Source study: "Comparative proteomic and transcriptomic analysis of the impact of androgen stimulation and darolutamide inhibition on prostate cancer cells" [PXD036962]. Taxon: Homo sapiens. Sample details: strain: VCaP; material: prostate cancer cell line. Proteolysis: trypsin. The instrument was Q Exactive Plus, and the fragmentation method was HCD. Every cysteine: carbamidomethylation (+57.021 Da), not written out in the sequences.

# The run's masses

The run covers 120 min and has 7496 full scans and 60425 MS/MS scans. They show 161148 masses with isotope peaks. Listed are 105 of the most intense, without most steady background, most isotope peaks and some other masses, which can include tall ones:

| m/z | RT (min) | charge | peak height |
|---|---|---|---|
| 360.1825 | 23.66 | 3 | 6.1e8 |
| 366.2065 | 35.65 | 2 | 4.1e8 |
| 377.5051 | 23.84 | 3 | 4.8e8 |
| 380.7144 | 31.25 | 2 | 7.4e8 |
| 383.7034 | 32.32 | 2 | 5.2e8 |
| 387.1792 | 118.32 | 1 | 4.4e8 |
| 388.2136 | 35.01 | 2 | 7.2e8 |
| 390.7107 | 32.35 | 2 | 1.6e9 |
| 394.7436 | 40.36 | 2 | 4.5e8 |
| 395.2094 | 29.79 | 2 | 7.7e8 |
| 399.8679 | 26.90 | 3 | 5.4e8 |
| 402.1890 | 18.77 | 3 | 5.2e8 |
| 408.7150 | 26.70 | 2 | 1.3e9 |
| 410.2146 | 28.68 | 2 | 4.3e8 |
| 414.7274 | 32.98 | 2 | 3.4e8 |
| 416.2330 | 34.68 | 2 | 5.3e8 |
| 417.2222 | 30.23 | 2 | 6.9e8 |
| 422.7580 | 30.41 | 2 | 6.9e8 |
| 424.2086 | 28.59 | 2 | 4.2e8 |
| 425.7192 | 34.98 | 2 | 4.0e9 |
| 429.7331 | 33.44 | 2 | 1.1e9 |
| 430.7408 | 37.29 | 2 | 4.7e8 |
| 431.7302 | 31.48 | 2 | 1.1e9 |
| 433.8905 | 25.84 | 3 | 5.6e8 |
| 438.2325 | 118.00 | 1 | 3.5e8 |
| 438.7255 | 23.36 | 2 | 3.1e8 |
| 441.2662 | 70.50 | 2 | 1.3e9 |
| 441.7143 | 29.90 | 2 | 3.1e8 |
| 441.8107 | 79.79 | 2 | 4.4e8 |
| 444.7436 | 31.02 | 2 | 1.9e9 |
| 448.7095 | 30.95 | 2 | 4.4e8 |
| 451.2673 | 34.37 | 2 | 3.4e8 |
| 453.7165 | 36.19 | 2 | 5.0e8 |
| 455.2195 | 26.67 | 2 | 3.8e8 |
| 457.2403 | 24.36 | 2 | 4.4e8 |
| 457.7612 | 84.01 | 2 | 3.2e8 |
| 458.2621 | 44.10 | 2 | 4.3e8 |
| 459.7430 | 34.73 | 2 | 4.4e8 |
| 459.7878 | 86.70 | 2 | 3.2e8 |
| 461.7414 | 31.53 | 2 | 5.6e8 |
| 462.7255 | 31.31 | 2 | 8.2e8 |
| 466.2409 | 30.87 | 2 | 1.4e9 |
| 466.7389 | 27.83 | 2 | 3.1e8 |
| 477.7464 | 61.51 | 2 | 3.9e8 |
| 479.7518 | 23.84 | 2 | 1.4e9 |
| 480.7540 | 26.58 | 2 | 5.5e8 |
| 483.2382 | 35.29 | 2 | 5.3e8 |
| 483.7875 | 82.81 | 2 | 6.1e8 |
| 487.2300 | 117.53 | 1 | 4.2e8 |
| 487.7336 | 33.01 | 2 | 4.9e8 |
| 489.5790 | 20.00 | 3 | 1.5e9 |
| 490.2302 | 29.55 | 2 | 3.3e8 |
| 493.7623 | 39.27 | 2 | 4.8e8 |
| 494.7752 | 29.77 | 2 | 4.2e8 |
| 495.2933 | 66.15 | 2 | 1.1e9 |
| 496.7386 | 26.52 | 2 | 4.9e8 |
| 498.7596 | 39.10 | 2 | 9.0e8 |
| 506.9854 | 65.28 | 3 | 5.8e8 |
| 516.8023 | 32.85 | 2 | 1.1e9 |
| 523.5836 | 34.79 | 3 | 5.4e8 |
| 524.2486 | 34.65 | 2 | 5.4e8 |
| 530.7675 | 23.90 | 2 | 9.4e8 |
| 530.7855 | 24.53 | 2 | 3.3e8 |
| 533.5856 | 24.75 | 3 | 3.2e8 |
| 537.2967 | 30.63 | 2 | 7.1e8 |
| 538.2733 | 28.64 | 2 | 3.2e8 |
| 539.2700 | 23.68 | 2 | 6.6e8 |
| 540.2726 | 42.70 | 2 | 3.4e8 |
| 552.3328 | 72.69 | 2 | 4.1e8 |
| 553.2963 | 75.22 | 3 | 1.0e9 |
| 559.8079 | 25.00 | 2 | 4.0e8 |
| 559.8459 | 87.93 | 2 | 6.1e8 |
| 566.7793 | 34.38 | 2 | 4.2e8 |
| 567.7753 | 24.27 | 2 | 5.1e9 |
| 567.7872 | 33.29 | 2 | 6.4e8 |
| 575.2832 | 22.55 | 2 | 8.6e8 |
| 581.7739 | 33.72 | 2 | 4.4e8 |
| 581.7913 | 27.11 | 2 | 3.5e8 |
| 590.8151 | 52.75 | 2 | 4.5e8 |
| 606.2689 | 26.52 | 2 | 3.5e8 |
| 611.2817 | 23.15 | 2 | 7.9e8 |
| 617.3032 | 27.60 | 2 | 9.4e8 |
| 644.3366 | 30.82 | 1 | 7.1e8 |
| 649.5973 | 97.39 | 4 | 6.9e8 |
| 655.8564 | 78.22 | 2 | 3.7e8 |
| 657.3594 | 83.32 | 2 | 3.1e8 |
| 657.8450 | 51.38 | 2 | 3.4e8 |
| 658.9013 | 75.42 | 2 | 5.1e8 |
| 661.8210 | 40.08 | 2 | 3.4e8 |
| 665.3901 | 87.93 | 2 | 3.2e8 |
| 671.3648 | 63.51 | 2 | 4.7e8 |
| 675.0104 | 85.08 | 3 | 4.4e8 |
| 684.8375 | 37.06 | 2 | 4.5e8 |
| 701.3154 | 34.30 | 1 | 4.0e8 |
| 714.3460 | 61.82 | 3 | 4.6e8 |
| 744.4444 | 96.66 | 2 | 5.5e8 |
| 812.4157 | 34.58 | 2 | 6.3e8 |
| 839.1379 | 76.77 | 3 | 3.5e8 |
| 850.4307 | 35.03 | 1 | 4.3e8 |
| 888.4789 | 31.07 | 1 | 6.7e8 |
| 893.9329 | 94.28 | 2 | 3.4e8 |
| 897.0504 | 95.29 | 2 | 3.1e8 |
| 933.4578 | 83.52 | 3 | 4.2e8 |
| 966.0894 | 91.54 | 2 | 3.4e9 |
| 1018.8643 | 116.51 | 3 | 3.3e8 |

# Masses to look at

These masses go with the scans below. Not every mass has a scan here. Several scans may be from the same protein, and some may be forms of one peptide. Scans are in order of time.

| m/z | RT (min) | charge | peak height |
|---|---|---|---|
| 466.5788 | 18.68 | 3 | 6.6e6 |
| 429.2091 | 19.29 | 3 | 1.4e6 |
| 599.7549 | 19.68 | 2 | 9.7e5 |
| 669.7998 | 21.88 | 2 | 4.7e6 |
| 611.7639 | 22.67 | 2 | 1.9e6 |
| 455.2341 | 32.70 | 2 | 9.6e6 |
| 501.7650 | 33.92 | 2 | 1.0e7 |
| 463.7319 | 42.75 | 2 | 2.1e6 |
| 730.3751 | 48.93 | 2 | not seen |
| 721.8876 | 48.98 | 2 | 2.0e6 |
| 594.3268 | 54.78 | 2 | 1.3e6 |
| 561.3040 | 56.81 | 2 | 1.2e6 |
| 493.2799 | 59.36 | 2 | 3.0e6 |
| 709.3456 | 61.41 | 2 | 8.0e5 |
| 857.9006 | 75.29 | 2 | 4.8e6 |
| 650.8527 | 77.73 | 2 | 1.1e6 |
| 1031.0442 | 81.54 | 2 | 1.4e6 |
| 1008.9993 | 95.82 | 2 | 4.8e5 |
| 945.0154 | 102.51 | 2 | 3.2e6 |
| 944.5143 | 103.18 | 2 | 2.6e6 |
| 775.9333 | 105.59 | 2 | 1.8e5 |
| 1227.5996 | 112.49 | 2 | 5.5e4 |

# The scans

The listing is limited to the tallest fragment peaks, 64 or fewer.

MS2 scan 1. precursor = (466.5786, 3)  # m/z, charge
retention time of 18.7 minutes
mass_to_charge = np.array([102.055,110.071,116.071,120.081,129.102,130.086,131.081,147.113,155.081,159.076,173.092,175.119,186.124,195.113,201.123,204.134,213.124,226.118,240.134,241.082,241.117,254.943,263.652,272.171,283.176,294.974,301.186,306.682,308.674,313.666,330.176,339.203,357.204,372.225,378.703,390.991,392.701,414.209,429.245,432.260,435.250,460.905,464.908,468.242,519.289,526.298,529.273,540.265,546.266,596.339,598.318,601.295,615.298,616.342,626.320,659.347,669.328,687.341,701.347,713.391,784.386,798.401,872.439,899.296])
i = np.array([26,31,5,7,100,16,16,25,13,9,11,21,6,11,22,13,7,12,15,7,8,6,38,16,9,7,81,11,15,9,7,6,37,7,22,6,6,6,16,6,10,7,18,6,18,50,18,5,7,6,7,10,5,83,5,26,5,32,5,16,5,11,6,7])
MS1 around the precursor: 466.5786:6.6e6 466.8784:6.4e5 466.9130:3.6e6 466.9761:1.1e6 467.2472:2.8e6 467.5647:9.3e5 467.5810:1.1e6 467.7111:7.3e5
Peptide: KEVKEEEPGAPGK
Probability correct: 0.90
Protein: DNA ligase 1 (LIG1, P18858)
Peaks accounted for: 102.055: imm E, 129.102: y(1)-18, 130.086: y(1)-17, 147.113: y(1), 186.124: y(2)-18, 204.134: y(2), 226.118: internal PGA, 240.134: b(2)-18, 241.117: b(2)-17, 263.652: y(6)^2+, 283.176: y(3)-18, 301.186: y(3), 339.203: b(3)-18, 372.225: y(4), 429.245: y(5), 460.905: precursor-17^3+, 526.298: y(6), 540.265: b(10)-18^2+, 596.339: b(5)-18, 626.320: b(12)^2+, 784.386: y(8), 872.439: b(7)

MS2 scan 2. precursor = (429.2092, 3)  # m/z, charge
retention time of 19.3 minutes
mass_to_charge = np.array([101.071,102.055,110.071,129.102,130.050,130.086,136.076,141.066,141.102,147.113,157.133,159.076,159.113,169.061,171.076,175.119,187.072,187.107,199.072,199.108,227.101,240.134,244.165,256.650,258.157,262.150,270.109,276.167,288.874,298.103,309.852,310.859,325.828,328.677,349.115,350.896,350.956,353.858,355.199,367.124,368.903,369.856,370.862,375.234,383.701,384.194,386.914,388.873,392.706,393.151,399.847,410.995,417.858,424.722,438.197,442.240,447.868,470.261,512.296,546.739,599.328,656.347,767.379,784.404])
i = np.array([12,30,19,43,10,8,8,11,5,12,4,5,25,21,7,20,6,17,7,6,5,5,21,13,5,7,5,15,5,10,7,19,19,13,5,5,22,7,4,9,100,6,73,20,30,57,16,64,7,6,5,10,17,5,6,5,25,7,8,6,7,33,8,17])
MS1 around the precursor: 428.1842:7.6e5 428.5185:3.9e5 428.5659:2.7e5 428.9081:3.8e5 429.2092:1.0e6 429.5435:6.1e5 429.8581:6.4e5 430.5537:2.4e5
Peptide: EGESVQGSHVTR
Probability correct: 0.99
Protein: SEC14-like protein 1 (SEC14L1, Q92503)
Peaks accounted for: 101.071: imm Q, 102.055: a(1), 110.071: imm H, 159.076: a(2), 169.061: b(2)-18, 175.119: y(1), 187.072: b(2), 256.650: y(4)^2+, 258.157: y(2)-18, 276.167: y(2), 298.103: b(3)-18, 328.677: y(6)^2+, 375.234: y(3), 383.701: y(7)-18^2+, 384.194: y(7)-17^2+, 392.706: y(7)^2+, 442.240: y(8)^2+, 512.296: y(4), 599.328: y(5), 656.347: y(6), 767.379: y(7)-17, 784.404: y(7)

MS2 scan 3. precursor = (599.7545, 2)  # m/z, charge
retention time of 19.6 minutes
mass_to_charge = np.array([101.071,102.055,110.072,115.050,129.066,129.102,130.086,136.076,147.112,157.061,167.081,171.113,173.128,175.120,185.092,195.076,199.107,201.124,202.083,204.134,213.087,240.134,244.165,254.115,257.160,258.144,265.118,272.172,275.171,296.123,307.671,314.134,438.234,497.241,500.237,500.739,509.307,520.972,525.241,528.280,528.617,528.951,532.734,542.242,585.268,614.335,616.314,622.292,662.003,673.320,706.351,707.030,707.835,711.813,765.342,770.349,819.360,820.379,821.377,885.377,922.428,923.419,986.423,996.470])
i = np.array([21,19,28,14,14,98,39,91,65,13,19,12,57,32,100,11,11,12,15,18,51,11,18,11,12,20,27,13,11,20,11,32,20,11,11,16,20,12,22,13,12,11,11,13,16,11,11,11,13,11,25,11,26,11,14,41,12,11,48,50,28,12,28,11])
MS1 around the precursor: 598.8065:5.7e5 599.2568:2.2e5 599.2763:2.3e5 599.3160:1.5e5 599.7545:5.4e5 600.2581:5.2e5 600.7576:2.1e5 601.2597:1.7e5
Peptide: DPTN[Deamidated]GQM[Oxidation]YQK
Probability correct: 0.99
Protein: Ubiquitin conjugation factor E4 A (UBE4A, Q14139)
Peaks accounted for: 101.071: imm Q, 129.102: y(1)-18, 130.086: y(1)-17, 136.076: imm Y, 147.112: y(1), 171.113: internal PT-28, 185.092: a(2), 195.076: b(2)-18, 199.107: internal PT, 213.087: b(2), 257.160: y(2)-18, 258.144: y(2)-17, 275.171: y(2), 296.123: b(3)-18, 314.134: b(3), 438.234: y(3), 542.242: y(9)^2+, 585.268: y(4), 706.351: y(6)-64, 770.349: y(6), 821.377: y(7)-64, 885.377: y(7), 922.428: y(8)-64, 986.423: y(8)

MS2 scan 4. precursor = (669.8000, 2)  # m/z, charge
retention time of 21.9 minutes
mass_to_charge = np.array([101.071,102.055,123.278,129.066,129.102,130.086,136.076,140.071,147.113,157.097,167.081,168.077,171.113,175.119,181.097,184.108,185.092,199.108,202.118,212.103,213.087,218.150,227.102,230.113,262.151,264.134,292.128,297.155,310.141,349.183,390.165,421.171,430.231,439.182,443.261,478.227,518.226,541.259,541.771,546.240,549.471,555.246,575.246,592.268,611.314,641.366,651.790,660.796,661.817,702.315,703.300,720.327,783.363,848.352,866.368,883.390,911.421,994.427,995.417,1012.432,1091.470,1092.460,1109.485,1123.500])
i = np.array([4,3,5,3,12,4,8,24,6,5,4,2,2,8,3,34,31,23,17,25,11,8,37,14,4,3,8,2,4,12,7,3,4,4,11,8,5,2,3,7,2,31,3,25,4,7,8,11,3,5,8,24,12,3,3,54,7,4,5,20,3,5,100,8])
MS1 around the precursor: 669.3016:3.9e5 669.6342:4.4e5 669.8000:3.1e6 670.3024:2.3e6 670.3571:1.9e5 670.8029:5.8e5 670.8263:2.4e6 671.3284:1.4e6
Peptide: QTPEYQNESSR
Probability correct: 0.99
Protein: Lysosomal acid phosphatase (ACP2, P11117)
Peaks accounted for: 101.071: a(1), 102.055: imm E, 136.076: imm Y, 171.113: internal TP-28, 175.119: y(1), 181.097: internal TP-18, 199.108: internal TP, 202.118: a(2), 212.103: b(2)-18, 213.087: b(2)-17, 227.102: internal PE, 230.113: b(2), 262.151: y(2), 264.134: internal YQ-28, 292.128: internal YQ, 310.141: b(3)-17, 349.183: y(3), 390.165: internal PEY, 421.171: internal EYQ, 439.182: b(4)-17, 478.227: y(4), 518.226: internal PEYQ, 546.240: y(9)-18^2+, 555.246: y(9)^2+, 575.246: y(5)-17, 592.268: y(5), 660.796: precursor-18^2+, 702.315: y(6)-18, 703.300: y(6)-17, 720.327: y(6), 866.368: y(7)-17, 883.390: y(7), 994.427: y(8)-18, 1012.432: y(8), 1091.470: y(9)-18, 1092.460: y(9)-17, 1109.485: y(9)

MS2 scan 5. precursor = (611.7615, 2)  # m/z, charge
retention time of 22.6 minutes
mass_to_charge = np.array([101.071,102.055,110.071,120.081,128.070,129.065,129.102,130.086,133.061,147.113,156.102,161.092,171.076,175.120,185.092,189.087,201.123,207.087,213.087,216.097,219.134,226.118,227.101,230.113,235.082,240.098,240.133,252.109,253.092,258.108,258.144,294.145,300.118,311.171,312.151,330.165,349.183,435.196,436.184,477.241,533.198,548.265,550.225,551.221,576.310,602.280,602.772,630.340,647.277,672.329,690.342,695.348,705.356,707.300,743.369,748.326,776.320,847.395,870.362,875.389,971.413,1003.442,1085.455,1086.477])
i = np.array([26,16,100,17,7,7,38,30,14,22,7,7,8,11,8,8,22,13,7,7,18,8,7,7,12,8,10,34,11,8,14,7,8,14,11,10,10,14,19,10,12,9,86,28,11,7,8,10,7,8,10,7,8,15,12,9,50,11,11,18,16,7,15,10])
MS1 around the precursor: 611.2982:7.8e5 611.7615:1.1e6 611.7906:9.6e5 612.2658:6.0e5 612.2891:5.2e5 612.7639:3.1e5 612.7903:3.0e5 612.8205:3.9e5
Peptide: HNTYGVDCEK
Probability correct: 0.99
Protein: Laminin subunit gamma-1 (LAMC1, P11047)
Peaks accounted for: 102.055: imm E, 110.071: imm H, 129.102: y(1)-18, 130.086: y(1)-17, 147.113: y(1), 235.082: b(2)-17, 252.109: b(2), 258.144: y(2)-18, 436.184: y(3), 533.198: y(4)-18, 707.300: y(6), 870.362: y(7), 971.413: y(8), 1085.455: y(9)
Probable second peptide in the scan: QEMQEVQSSR (2+), giving 175.120: y(1), 258.108: b(2), 349.183: y(3), 477.241: y(4), 576.310: y(5), 705.356: y(6)

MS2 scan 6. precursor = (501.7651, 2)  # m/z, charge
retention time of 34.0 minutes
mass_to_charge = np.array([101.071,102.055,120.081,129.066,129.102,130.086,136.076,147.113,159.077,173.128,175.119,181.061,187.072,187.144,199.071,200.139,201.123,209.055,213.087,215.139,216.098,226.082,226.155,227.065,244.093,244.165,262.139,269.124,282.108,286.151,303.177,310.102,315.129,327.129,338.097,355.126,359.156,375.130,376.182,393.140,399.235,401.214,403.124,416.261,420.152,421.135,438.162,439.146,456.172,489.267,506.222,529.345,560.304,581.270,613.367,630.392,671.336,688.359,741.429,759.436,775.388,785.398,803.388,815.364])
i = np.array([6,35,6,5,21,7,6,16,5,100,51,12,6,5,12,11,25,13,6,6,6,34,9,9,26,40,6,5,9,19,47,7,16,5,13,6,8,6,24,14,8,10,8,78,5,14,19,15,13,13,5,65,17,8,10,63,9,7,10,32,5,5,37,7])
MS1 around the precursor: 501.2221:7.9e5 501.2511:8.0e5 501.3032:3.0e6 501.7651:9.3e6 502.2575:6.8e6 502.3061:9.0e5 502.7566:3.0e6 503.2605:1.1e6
Peptide: ENETLIQR
Probability correct: 0.99
Protein: Parafibromin (CDC73, Q6P1J9)
Peaks accounted for: 101.071: imm Q, 102.055: a(1), 175.119: y(1), 187.144: internal TL-28, 215.139: internal TL, 216.098: a(2), 226.082: b(2)-18, 227.065: b(2)-17, 244.093: b(2), 286.151: y(2)-17, 303.177: y(2), 355.126: b(3)-18, 399.235: y(3)-17, 416.261: y(3), 456.172: b(4)-18, 529.345: y(4), 613.367: y(5)-17, 630.392: y(5), 741.429: y(6)-18, 759.436: y(6)

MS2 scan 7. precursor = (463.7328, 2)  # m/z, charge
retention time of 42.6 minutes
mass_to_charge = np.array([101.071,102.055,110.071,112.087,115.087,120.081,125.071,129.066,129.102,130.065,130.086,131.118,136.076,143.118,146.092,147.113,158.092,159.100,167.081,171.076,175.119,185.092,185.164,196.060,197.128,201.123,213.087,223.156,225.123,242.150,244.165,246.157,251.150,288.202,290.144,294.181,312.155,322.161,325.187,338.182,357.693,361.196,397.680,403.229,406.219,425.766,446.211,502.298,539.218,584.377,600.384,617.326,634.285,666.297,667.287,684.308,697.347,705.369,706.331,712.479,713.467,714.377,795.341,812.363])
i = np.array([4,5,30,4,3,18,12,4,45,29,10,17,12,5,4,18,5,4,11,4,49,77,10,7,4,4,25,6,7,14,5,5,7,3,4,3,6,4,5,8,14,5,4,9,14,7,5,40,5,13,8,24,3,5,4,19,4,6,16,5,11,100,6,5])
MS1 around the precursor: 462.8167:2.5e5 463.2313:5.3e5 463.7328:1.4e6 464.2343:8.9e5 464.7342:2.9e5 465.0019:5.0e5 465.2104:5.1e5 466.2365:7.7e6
Peptide: DPPDVLDR
Probability correct: 0.99
Protein: Interleukin enhancer-binding factor 3 (ILF3, Q12906) (or a close relative)
Peaks accounted for: 112.087: imm R-17, 158.092: y(1)-17, 175.119: y(1), 185.092: a(2), 213.087: b(2), 290.144: y(2), 312.155: internal PDV, 357.693: y(6)^2+, 403.229: y(3), 406.219: y(7)^2+, 502.298: y(4), 617.326: y(5), 697.347: y(6)-17, 714.377: y(6)

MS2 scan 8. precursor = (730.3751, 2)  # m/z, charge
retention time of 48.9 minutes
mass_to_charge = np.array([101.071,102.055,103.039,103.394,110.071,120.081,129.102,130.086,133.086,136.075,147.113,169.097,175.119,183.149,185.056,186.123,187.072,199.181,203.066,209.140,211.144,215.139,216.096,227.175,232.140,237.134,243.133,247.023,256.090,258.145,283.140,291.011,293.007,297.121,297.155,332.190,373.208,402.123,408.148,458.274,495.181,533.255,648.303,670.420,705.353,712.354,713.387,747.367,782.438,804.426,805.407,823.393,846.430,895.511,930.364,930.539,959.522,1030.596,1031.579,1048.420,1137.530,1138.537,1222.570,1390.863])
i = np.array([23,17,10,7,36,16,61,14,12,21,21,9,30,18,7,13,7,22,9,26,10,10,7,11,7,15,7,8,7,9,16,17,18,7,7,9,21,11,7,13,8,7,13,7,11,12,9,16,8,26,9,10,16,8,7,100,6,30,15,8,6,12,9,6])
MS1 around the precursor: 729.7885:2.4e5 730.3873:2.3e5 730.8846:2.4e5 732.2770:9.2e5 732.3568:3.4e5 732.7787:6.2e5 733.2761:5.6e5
Peptide: VSQGQ[Deamidated]LVVM[Oxidation]QPEK
Probability correct: 0.80
Runners-up: VSQ[Deamidated]GQLVVM[Oxidation]QPEK, 0.05; other, 0.15
Protein: Protein disulfide-isomerase A4 (PDIA4, P13667)
Peaks accounted for (top candidate): 101.071: imm Q, 102.055: imm E, 129.102: y(1)-18, 130.086: y(1)-17, 147.113: y(1), 169.097: b(2)-18, 258.145: y(2)-18, 297.155: b(3)-18, 373.208: y(3), 648.303: y(5), 713.387: b(7), 747.367: y(6), 782.438: y(7)-64, 959.522: y(8)

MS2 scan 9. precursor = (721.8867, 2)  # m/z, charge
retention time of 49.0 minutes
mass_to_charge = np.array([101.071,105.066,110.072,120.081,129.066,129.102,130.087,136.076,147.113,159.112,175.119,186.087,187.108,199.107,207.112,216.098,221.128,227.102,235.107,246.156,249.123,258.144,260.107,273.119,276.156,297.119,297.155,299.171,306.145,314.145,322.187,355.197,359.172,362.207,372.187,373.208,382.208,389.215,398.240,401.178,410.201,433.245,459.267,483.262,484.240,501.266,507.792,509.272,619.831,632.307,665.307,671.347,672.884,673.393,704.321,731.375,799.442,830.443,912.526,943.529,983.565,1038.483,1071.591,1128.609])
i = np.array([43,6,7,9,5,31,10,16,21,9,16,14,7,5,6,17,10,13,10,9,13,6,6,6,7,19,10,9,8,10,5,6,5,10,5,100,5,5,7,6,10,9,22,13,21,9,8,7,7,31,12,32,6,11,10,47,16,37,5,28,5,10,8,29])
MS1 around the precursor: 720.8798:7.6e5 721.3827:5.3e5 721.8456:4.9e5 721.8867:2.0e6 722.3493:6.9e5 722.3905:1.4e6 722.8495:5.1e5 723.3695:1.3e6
Peptide: VSQGQLVVMQPEK
Probability correct: 0.99
Protein: Protein disulfide-isomerase A4 (PDIA4, P13667)
Peaks accounted for: 101.071: imm Q, 129.102: y(1)-18, 130.087: y(1)-17, 147.113: y(1), 159.112: a(2), 186.087: internal QG, 187.108: b(2), 199.107: internal PE-28, 216.098: internal SQ, 227.102: internal PE, 258.144: y(2)-18, 260.107: internal MQ, 273.119: internal SQG, 276.156: y(2), 297.155: b(3)-18, 299.171: internal GQL, 314.145: internal QGQ, 355.197: y(3)-18, 359.172: internal VMQ, 372.187: b(4), 373.208: y(3), 398.240: internal GQLV, 401.178: internal SQGQ, 484.240: y(4)-17, 501.266: y(4), 619.831: y(11)-18^2+, 632.307: y(5), 731.375: y(6), 830.443: y(7), 943.529: y(8), 1071.591: y(9), 1128.609: y(10)

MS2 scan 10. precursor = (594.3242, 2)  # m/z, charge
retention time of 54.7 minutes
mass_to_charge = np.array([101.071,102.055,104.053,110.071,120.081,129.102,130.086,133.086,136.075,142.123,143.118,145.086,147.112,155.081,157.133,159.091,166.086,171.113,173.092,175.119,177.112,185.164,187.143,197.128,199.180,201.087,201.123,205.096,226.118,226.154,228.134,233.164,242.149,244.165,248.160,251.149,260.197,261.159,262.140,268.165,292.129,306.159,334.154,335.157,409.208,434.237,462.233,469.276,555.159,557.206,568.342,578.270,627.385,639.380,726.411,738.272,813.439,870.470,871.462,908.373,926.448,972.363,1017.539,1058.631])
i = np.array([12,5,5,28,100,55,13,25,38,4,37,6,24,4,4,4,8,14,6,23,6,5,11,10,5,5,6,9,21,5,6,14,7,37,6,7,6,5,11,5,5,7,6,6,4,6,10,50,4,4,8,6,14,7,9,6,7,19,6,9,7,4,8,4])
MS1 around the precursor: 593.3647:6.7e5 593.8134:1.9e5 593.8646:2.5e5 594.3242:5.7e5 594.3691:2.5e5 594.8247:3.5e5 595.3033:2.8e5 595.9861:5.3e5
Peptide: GIFGSSAVPQPK
Probability correct: 0.99
Protein: Lysine-specific histone demethylase 1A (KDM1A, O60341)
Peaks accounted for: 101.071: imm Q, 120.081: imm F, 129.102: y(1)-18, 130.086: y(1)-17, 143.118: a(2), 147.112: y(1), 171.113: b(2), 197.128: internal VP, 205.096: internal FG, 226.118: internal PQ, 226.154: y(2)-18, 233.164: internal IF-28, 244.165: y(2), 261.159: internal IF, 268.165: internal AVP, 292.129: internal FGS, 434.237: a(5), 462.233: b(5), 469.276: y(4), 568.342: y(5), 639.380: y(6), 726.411: y(7), 813.439: y(8), 870.470: y(9), 1017.539: y(10)

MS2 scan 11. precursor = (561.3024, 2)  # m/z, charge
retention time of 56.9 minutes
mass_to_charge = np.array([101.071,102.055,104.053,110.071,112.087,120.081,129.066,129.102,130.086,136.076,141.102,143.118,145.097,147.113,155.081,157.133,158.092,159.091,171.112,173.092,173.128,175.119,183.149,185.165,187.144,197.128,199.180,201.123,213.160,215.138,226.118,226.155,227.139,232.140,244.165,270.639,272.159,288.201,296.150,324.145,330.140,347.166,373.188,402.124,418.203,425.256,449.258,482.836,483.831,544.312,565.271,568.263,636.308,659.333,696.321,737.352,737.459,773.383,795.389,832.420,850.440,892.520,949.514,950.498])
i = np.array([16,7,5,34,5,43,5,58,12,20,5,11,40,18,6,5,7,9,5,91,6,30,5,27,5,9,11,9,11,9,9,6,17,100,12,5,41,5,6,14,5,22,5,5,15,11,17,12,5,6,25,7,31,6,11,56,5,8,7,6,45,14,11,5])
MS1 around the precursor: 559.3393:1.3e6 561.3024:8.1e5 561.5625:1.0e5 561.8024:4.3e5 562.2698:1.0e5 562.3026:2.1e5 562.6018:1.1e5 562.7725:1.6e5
Peptide: TAVLTAFAN[Deamidated]GR
Probability correct: 0.99
Protein: Actin-like protein 6A (ACTL6A, O96019) (or a close relative)
Peaks accounted for: 112.087: imm R-17, 120.081: imm F, 143.118: internal AV-28, 145.097: a(2), 155.081: b(2)-18, 158.092: y(1)-17, 171.112: internal AV, 173.092: b(2), 175.119: y(1), 185.165: internal VL-28, 187.144: internal LT-28, 197.128: internal LT-18, 213.160: internal VL, 215.138: internal LT, 232.140: y(2), 244.165: a(3), 272.159: b(3), 330.140: y(3)-17, 347.166: y(3), 418.203: y(4), 565.271: y(5), 636.308: y(6), 737.352: y(7), 850.440: y(8), 949.514: y(9)

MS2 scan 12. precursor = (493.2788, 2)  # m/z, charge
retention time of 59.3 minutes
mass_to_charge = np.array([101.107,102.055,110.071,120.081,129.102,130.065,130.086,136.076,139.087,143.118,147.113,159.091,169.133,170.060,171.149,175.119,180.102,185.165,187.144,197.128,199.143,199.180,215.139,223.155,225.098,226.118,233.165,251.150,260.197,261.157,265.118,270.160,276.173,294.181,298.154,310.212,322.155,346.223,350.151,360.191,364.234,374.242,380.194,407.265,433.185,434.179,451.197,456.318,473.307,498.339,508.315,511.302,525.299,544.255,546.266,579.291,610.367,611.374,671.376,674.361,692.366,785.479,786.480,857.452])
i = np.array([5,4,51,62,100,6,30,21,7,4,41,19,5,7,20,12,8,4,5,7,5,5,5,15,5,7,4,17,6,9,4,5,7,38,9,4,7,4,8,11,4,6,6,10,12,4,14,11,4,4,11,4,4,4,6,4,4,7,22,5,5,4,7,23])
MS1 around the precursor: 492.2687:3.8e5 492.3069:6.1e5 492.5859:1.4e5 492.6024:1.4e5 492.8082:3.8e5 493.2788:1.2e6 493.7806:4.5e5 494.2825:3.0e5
Peptide: KWYTIFK
Probability correct: 0.99
Protein: Ubiquitin-like protein 5 (UBL5, Q9BZL1)
Peaks accounted for: 101.107: a(1), 120.081: imm F, 129.102: y(1)-18, 130.086: y(1)-17, 136.076: imm Y, 147.113: y(1), 159.091: imm W, 276.173: y(2)-18, 294.181: y(2), 298.154: b(2)-17, 407.265: y(3), 433.185: internal WYT-18, 451.197: internal WYT, 508.315: y(4), 579.291: b(4), 671.376: y(5), 674.361: b(5)-18, 857.452: y(6)

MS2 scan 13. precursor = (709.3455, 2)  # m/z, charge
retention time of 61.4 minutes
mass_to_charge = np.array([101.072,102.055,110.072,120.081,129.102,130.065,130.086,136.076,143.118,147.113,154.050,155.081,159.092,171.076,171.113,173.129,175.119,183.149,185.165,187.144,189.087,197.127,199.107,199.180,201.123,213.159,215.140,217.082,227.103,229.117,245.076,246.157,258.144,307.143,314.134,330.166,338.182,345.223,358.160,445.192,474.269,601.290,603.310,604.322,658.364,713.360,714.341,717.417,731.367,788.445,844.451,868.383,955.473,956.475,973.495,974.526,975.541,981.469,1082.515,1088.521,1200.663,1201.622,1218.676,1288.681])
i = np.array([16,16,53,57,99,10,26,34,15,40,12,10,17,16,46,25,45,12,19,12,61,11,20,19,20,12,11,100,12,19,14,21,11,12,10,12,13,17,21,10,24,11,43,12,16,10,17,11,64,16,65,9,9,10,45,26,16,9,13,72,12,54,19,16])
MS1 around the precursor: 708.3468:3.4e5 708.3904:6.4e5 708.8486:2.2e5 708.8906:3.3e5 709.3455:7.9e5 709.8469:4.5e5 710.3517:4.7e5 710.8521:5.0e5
Peptide: SELDELQEEVAR
Probability correct: 0.99
Protein: Ubiquitin carboxyl-terminal hydrolase 54 (USP54, Q70EL1)
Peaks accounted for: 101.072: imm Q, 102.055: imm E, 143.118: internal VA-28, 171.113: internal VA, 175.119: y(1), 189.087: a(2), 201.123: internal LD-28, 217.082: b(2), 229.117: internal LD, 245.076: internal DE, 246.157: y(2), 330.166: b(3), 345.223: y(3), 358.160: internal ELD, 445.192: b(4), 474.269: y(4), 603.310: y(5), 713.360: y(6)-18, 714.341: y(6)-17, 731.367: y(6), 844.451: y(7), 956.475: y(8)-17, 973.495: y(8), 1088.521: y(9)

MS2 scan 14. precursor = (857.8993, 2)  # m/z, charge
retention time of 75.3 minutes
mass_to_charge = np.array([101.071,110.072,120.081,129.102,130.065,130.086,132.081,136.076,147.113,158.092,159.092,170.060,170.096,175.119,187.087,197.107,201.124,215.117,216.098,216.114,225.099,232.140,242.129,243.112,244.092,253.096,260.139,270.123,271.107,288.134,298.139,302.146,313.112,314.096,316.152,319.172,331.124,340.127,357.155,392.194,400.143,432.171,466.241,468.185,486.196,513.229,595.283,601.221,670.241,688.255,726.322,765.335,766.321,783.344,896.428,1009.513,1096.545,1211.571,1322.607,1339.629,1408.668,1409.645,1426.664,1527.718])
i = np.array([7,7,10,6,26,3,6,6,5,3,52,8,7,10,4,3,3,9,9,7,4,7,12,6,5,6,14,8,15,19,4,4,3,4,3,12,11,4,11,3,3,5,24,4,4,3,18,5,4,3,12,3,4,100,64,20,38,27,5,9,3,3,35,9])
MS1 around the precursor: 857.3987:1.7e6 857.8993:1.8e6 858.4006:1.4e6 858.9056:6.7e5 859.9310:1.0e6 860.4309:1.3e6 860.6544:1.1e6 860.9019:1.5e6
Peptide: unknown

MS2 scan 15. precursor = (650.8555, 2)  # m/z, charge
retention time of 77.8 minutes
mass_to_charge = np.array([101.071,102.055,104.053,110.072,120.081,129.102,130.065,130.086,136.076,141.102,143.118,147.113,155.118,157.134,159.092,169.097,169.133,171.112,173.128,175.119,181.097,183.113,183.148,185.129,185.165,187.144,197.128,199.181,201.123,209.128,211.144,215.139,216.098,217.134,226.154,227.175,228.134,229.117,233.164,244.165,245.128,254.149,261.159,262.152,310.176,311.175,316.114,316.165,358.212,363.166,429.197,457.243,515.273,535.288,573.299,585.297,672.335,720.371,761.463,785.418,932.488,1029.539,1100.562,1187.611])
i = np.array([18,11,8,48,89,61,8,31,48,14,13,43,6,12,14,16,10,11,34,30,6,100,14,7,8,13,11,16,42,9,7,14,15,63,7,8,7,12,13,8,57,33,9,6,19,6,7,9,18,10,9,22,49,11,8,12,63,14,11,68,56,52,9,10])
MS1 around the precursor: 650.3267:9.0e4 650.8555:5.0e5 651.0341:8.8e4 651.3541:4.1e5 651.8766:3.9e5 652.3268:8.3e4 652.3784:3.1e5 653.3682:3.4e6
Peptide: LSAPFISQFYK
Probability correct: 0.99
Protein: Adenosine kinase (ADK, P55263)
Peaks accounted for: 101.071: imm Q, 120.081: imm F, 129.102: y(1)-18, 130.086: y(1)-17, 136.076: imm Y, 141.102: internal AP-28, 147.113: y(1), 169.097: internal AP, 173.128: a(2), 183.113: b(2)-18, 201.123: b(2), 216.098: internal SQ, 217.134: internal PF-28, 233.164: internal FI-28, 244.165: a(3), 245.128: internal PF, 254.149: b(3)-18, 261.159: internal FI, 310.176: y(2), 316.165: internal APF, 358.212: internal PFI, 363.166: internal SQF, 457.243: y(3), 515.273: y(8)^2+, 573.299: internal PFISQ, 585.297: y(4), 672.335: y(5), 720.371: internal PFISQF, 785.418: y(6), 932.488: y(7), 1029.539: y(8), 1187.611: y(10)

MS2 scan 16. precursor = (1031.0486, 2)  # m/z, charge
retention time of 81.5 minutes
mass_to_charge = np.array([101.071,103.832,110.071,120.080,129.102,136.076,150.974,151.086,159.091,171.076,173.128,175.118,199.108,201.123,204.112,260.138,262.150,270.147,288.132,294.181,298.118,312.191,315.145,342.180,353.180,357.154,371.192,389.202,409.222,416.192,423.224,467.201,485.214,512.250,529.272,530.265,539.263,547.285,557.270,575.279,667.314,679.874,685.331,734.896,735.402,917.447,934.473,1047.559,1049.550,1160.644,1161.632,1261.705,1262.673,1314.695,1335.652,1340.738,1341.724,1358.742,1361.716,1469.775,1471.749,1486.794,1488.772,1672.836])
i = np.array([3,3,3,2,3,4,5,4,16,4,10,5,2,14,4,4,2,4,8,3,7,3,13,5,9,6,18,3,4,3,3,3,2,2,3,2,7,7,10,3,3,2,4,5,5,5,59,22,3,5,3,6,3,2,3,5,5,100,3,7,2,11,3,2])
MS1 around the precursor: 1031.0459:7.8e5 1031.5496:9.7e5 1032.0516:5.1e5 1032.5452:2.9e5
Peptide: SLSTWQPTLLPNNTVFSR
Probability correct: 0.99
Protein: Zinc finger MYM-type protein 3 (ZMYM3, Q14202)
Peaks accounted for: 101.071: imm Q, 120.080: imm F, 159.091: imm W, 173.128: a(2), 175.118: y(1), 199.108: internal PT, 201.123: b(2), 260.138: internal TW-28, 262.150: y(2), 270.147: b(3)-18, 288.132: internal TW, 294.181: internal PTL-18, 312.191: internal PTL, 315.145: internal WQ, 371.192: b(4)-18, 389.202: b(4), 409.222: y(3), 416.192: internal TWQ, 547.285: a(5), 557.270: b(5)-18, 575.279: b(5), 679.874: y(12)^2+, 685.331: b(6)-18, 734.896: y(13)-18^2+, 735.402: y(13)-18^2+ isotope, 917.447: y(8)-17, 934.473: y(8), 1047.559: y(9), 1160.644: y(10), 1340.738: y(12)-18, 1341.724: y(12)-17, 1358.742: y(12), 1469.775: y(13)-17, 1486.794: y(13)

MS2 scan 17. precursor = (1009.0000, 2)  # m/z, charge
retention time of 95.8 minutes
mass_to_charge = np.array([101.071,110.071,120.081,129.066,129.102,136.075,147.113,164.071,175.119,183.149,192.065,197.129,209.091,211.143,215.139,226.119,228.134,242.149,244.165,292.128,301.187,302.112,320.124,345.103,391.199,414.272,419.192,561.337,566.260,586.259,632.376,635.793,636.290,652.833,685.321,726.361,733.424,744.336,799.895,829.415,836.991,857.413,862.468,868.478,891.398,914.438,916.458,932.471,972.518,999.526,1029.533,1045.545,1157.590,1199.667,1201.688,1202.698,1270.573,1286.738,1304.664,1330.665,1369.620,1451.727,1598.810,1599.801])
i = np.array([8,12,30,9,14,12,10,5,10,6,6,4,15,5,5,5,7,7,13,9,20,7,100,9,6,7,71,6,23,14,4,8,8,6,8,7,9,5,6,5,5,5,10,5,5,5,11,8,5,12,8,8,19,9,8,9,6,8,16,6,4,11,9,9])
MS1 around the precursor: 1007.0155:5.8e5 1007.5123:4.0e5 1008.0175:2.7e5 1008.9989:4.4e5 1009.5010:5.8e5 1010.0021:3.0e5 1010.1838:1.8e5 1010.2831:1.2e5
Peptide: [Formyl]-YQVFFFGTHETAFLGPK
Probability correct: 0.90
Protein: Hepatoma-derived growth factor (HDGF, P51858)
Peaks accounted for: 101.071: imm Q, 110.071: imm H, 120.081: imm F, 129.102: y(1)-18, 136.075: imm Y, 147.113: y(1), 164.071: a(1), 192.065: b(1), 228.134: internal QV, 244.165: y(2), 292.128: a(2), 301.187: y(3), 302.112: b(2)-18, 320.124: b(2), 391.199: a(3), 414.272: y(4), 419.192: b(3), 561.337: y(5), 566.260: b(4), 632.376: y(6), 652.833: y(12)^2+, 726.361: y(13)^2+, 733.424: y(7), 799.895: y(14)^2+, 862.468: y(8), 999.526: y(9), 1157.590: y(11), 1304.664: y(12), 1451.727: y(13), 1598.810: y(14), 1599.801: y(14) isotope

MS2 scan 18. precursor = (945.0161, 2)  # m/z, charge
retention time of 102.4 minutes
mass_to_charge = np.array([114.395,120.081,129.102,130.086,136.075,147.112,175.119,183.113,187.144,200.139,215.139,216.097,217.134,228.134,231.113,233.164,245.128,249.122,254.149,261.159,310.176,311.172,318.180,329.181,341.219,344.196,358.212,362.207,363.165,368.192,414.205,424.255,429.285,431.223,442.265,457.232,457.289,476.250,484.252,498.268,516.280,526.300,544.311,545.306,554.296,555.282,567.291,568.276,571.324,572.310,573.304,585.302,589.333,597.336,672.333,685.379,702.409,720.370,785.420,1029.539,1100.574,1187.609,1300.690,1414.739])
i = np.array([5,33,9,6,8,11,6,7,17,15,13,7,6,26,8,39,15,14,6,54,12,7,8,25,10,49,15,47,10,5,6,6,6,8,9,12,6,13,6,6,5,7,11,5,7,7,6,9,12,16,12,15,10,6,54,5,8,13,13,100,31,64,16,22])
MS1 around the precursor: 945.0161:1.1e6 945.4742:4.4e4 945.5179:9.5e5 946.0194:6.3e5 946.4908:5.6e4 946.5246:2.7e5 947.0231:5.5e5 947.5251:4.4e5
Against scan 15, this peptide measures about 588.32 Da heavier. The peaks in common include scan 15's y(1), y(2), y(4), y(5), y(6), y(8) and y(10).
Peptide: IFTLNLSAPFISQFYK
Probability correct: 0.99
Protein: Adenosine kinase (ADK, P55263)
Peaks accounted for: 120.081: imm F, 129.102: y(1)-18, 130.086: y(1)-17, 136.075: imm Y, 147.112: y(1), 187.144: internal TL-28, 200.139: internal LN-28, 215.139: internal TL, 216.097: internal SQ, 217.134: internal PF-28, 228.134: internal LN, 231.113: internal FT-18, 233.164: a(2), 245.128: internal PF, 249.122: internal FT, 261.159: b(2), 310.176: y(2), 311.172: internal TLN-18, 329.181: internal TLN, 341.219: internal LNL, 344.196: b(3)-18, 358.212: internal PFI, 362.207: b(3), 363.165: internal SQF, 442.265: internal TLNL, 476.250: internal FTLN, 567.291: y(4)-18, 568.276: y(4)-17, 571.324: b(5)-18, 572.310: b(5)-17, 573.304: internal PFISQ, 585.302: y(4), 589.333: b(5), 672.333: y(5), 720.370: internal PFISQF, 785.420: y(6), 1029.539: y(8), 1100.574: y(9), 1187.609: y(10), 1300.690: y(11), 1414.739: y(12)

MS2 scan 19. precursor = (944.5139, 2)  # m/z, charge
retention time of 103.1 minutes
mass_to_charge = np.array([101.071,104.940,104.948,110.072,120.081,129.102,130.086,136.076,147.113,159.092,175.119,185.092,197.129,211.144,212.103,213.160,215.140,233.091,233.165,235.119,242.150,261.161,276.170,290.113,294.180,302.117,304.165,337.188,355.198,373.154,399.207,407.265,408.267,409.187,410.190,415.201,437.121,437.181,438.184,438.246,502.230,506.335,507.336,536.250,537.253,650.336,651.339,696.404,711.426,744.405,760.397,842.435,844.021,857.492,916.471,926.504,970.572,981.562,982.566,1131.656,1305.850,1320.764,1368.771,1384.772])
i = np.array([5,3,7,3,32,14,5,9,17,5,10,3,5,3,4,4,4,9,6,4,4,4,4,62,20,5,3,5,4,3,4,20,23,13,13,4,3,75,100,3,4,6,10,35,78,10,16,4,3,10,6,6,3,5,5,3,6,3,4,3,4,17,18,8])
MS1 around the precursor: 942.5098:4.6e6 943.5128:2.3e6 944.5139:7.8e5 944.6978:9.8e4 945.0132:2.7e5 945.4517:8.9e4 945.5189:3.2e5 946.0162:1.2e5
Peptide: ITMSAPGM[Oxidation]ILLPVIMER
Probability correct: 0.75
Runners-up: ITM[Oxidation]SAPGMILLPVIMER, 0.15
Protein: Sideroflexin-2 (SFXN2, Q96NB2)
Peaks accounted for (top candidate): 175.119: y(1), 197.129: b(2)-18, 215.140: b(2), 304.165: y(2), 415.201: b(4)-18, 744.405: y(6), 857.492: y(7), 970.572: y(8), 1320.764: y(12)-64, 1384.772: y(12)

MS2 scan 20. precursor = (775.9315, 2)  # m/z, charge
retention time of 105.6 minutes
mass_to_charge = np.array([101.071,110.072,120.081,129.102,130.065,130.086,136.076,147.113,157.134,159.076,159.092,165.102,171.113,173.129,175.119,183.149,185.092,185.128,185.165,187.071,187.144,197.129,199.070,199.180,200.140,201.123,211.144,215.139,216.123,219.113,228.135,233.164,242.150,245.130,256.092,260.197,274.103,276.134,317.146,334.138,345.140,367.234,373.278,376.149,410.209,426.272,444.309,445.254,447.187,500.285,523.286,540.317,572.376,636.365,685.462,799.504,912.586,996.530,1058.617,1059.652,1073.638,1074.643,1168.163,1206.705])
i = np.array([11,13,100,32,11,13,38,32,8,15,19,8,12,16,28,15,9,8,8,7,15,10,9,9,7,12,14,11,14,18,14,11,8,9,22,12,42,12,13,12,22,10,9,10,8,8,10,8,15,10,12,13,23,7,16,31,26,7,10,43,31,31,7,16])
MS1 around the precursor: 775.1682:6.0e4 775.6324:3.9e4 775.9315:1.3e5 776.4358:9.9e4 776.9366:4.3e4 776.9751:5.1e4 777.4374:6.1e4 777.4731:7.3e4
Peptide: ASDAFFLNLGAALLK
Probability correct: 0.99
Protein: Ubiquitin conjugation factor E4 A (UBE4A, Q14139)
Peaks accounted for: 120.081: imm F, 129.102: y(1)-18, 130.086: y(1)-17, 147.113: y(1), 159.076: b(2), 242.150: internal LGA, 256.092: b(3)-18, 260.197: y(2), 274.103: b(3), 317.146: a(4), 334.138: internal DAF, 345.140: b(4), 373.278: y(3), 572.376: y(6), 685.462: y(7), 799.504: y(8), 912.586: y(9), 1059.652: y(10)

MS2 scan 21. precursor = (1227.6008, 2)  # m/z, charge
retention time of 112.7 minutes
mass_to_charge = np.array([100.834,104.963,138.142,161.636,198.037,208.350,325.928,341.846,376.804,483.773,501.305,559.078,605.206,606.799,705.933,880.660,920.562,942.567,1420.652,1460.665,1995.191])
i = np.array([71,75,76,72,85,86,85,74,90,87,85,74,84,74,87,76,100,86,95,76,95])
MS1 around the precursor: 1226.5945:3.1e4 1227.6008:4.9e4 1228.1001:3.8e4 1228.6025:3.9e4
Peptide: no peptide assigned

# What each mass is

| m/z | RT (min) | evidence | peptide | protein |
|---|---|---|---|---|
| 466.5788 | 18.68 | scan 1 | KEVKEEEPGAPGK | LIG1 |
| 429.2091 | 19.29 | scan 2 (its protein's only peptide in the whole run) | EGESVQGSHVTR | SEC14L1 (rests on one peptide) |
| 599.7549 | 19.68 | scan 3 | DPTN[Deamidated]GQM[Oxidation]YQK | UBE4A |
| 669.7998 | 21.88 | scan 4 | QTPEYQNESSR | ACP2 |
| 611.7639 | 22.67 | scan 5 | HNTYGVDCEK | LAMC1 |
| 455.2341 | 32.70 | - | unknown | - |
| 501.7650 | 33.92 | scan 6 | ENETLIQR | CDC73 |
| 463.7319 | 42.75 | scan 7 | DPPDVLDR | ILF3 (or a close relative) |
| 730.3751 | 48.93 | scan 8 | VSQGQ[Deamidated]LVVM[Oxidation]QPEK (site uncertain) | PDIA4 |
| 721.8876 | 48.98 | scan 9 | VSQGQLVVMQPEK | PDIA4 |
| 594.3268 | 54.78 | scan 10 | GIFGSSAVPQPK | KDM1A |
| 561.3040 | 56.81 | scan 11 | TAVLTAFAN[Deamidated]GR | ACTL6A (or a close relative) |
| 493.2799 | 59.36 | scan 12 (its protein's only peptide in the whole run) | KWYTIFK | UBL5 (rests on one peptide) |
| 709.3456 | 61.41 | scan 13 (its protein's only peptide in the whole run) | SELDELQEEVAR | USP54 (rests on one peptide) |
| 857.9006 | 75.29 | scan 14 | unknown | - |
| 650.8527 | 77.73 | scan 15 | LSAPFISQFYK | ADK |
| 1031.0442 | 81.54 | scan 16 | SLSTWQPTLLPNNTVFSR | ZMYM3 |
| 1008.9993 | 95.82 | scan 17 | [Formyl]-YQVFFFGTHETAFLGPK | HDGF |
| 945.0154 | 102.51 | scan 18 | IFTLNLSAPFISQFYK | ADK |
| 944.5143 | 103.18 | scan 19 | ITMSAPGM[Oxidation]ILLPVIMER (site uncertain) | SFXN2 |
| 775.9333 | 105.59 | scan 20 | ASDAFFLNLGAALLK | UBE4A |
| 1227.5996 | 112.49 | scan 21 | unknown | - |

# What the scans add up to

- Scans 3 and 20: 2 peptides of Ubiquitin conjugation factor E4 A (UBE4A, Q14139). These scans cover residues 318-327 and 430-444 of its 1066 residues.
- Scans 15 and 18: 2 peptides of Adenosine kinase (ADK, P55263). These scans cover residues 209-224 of its 362 residues.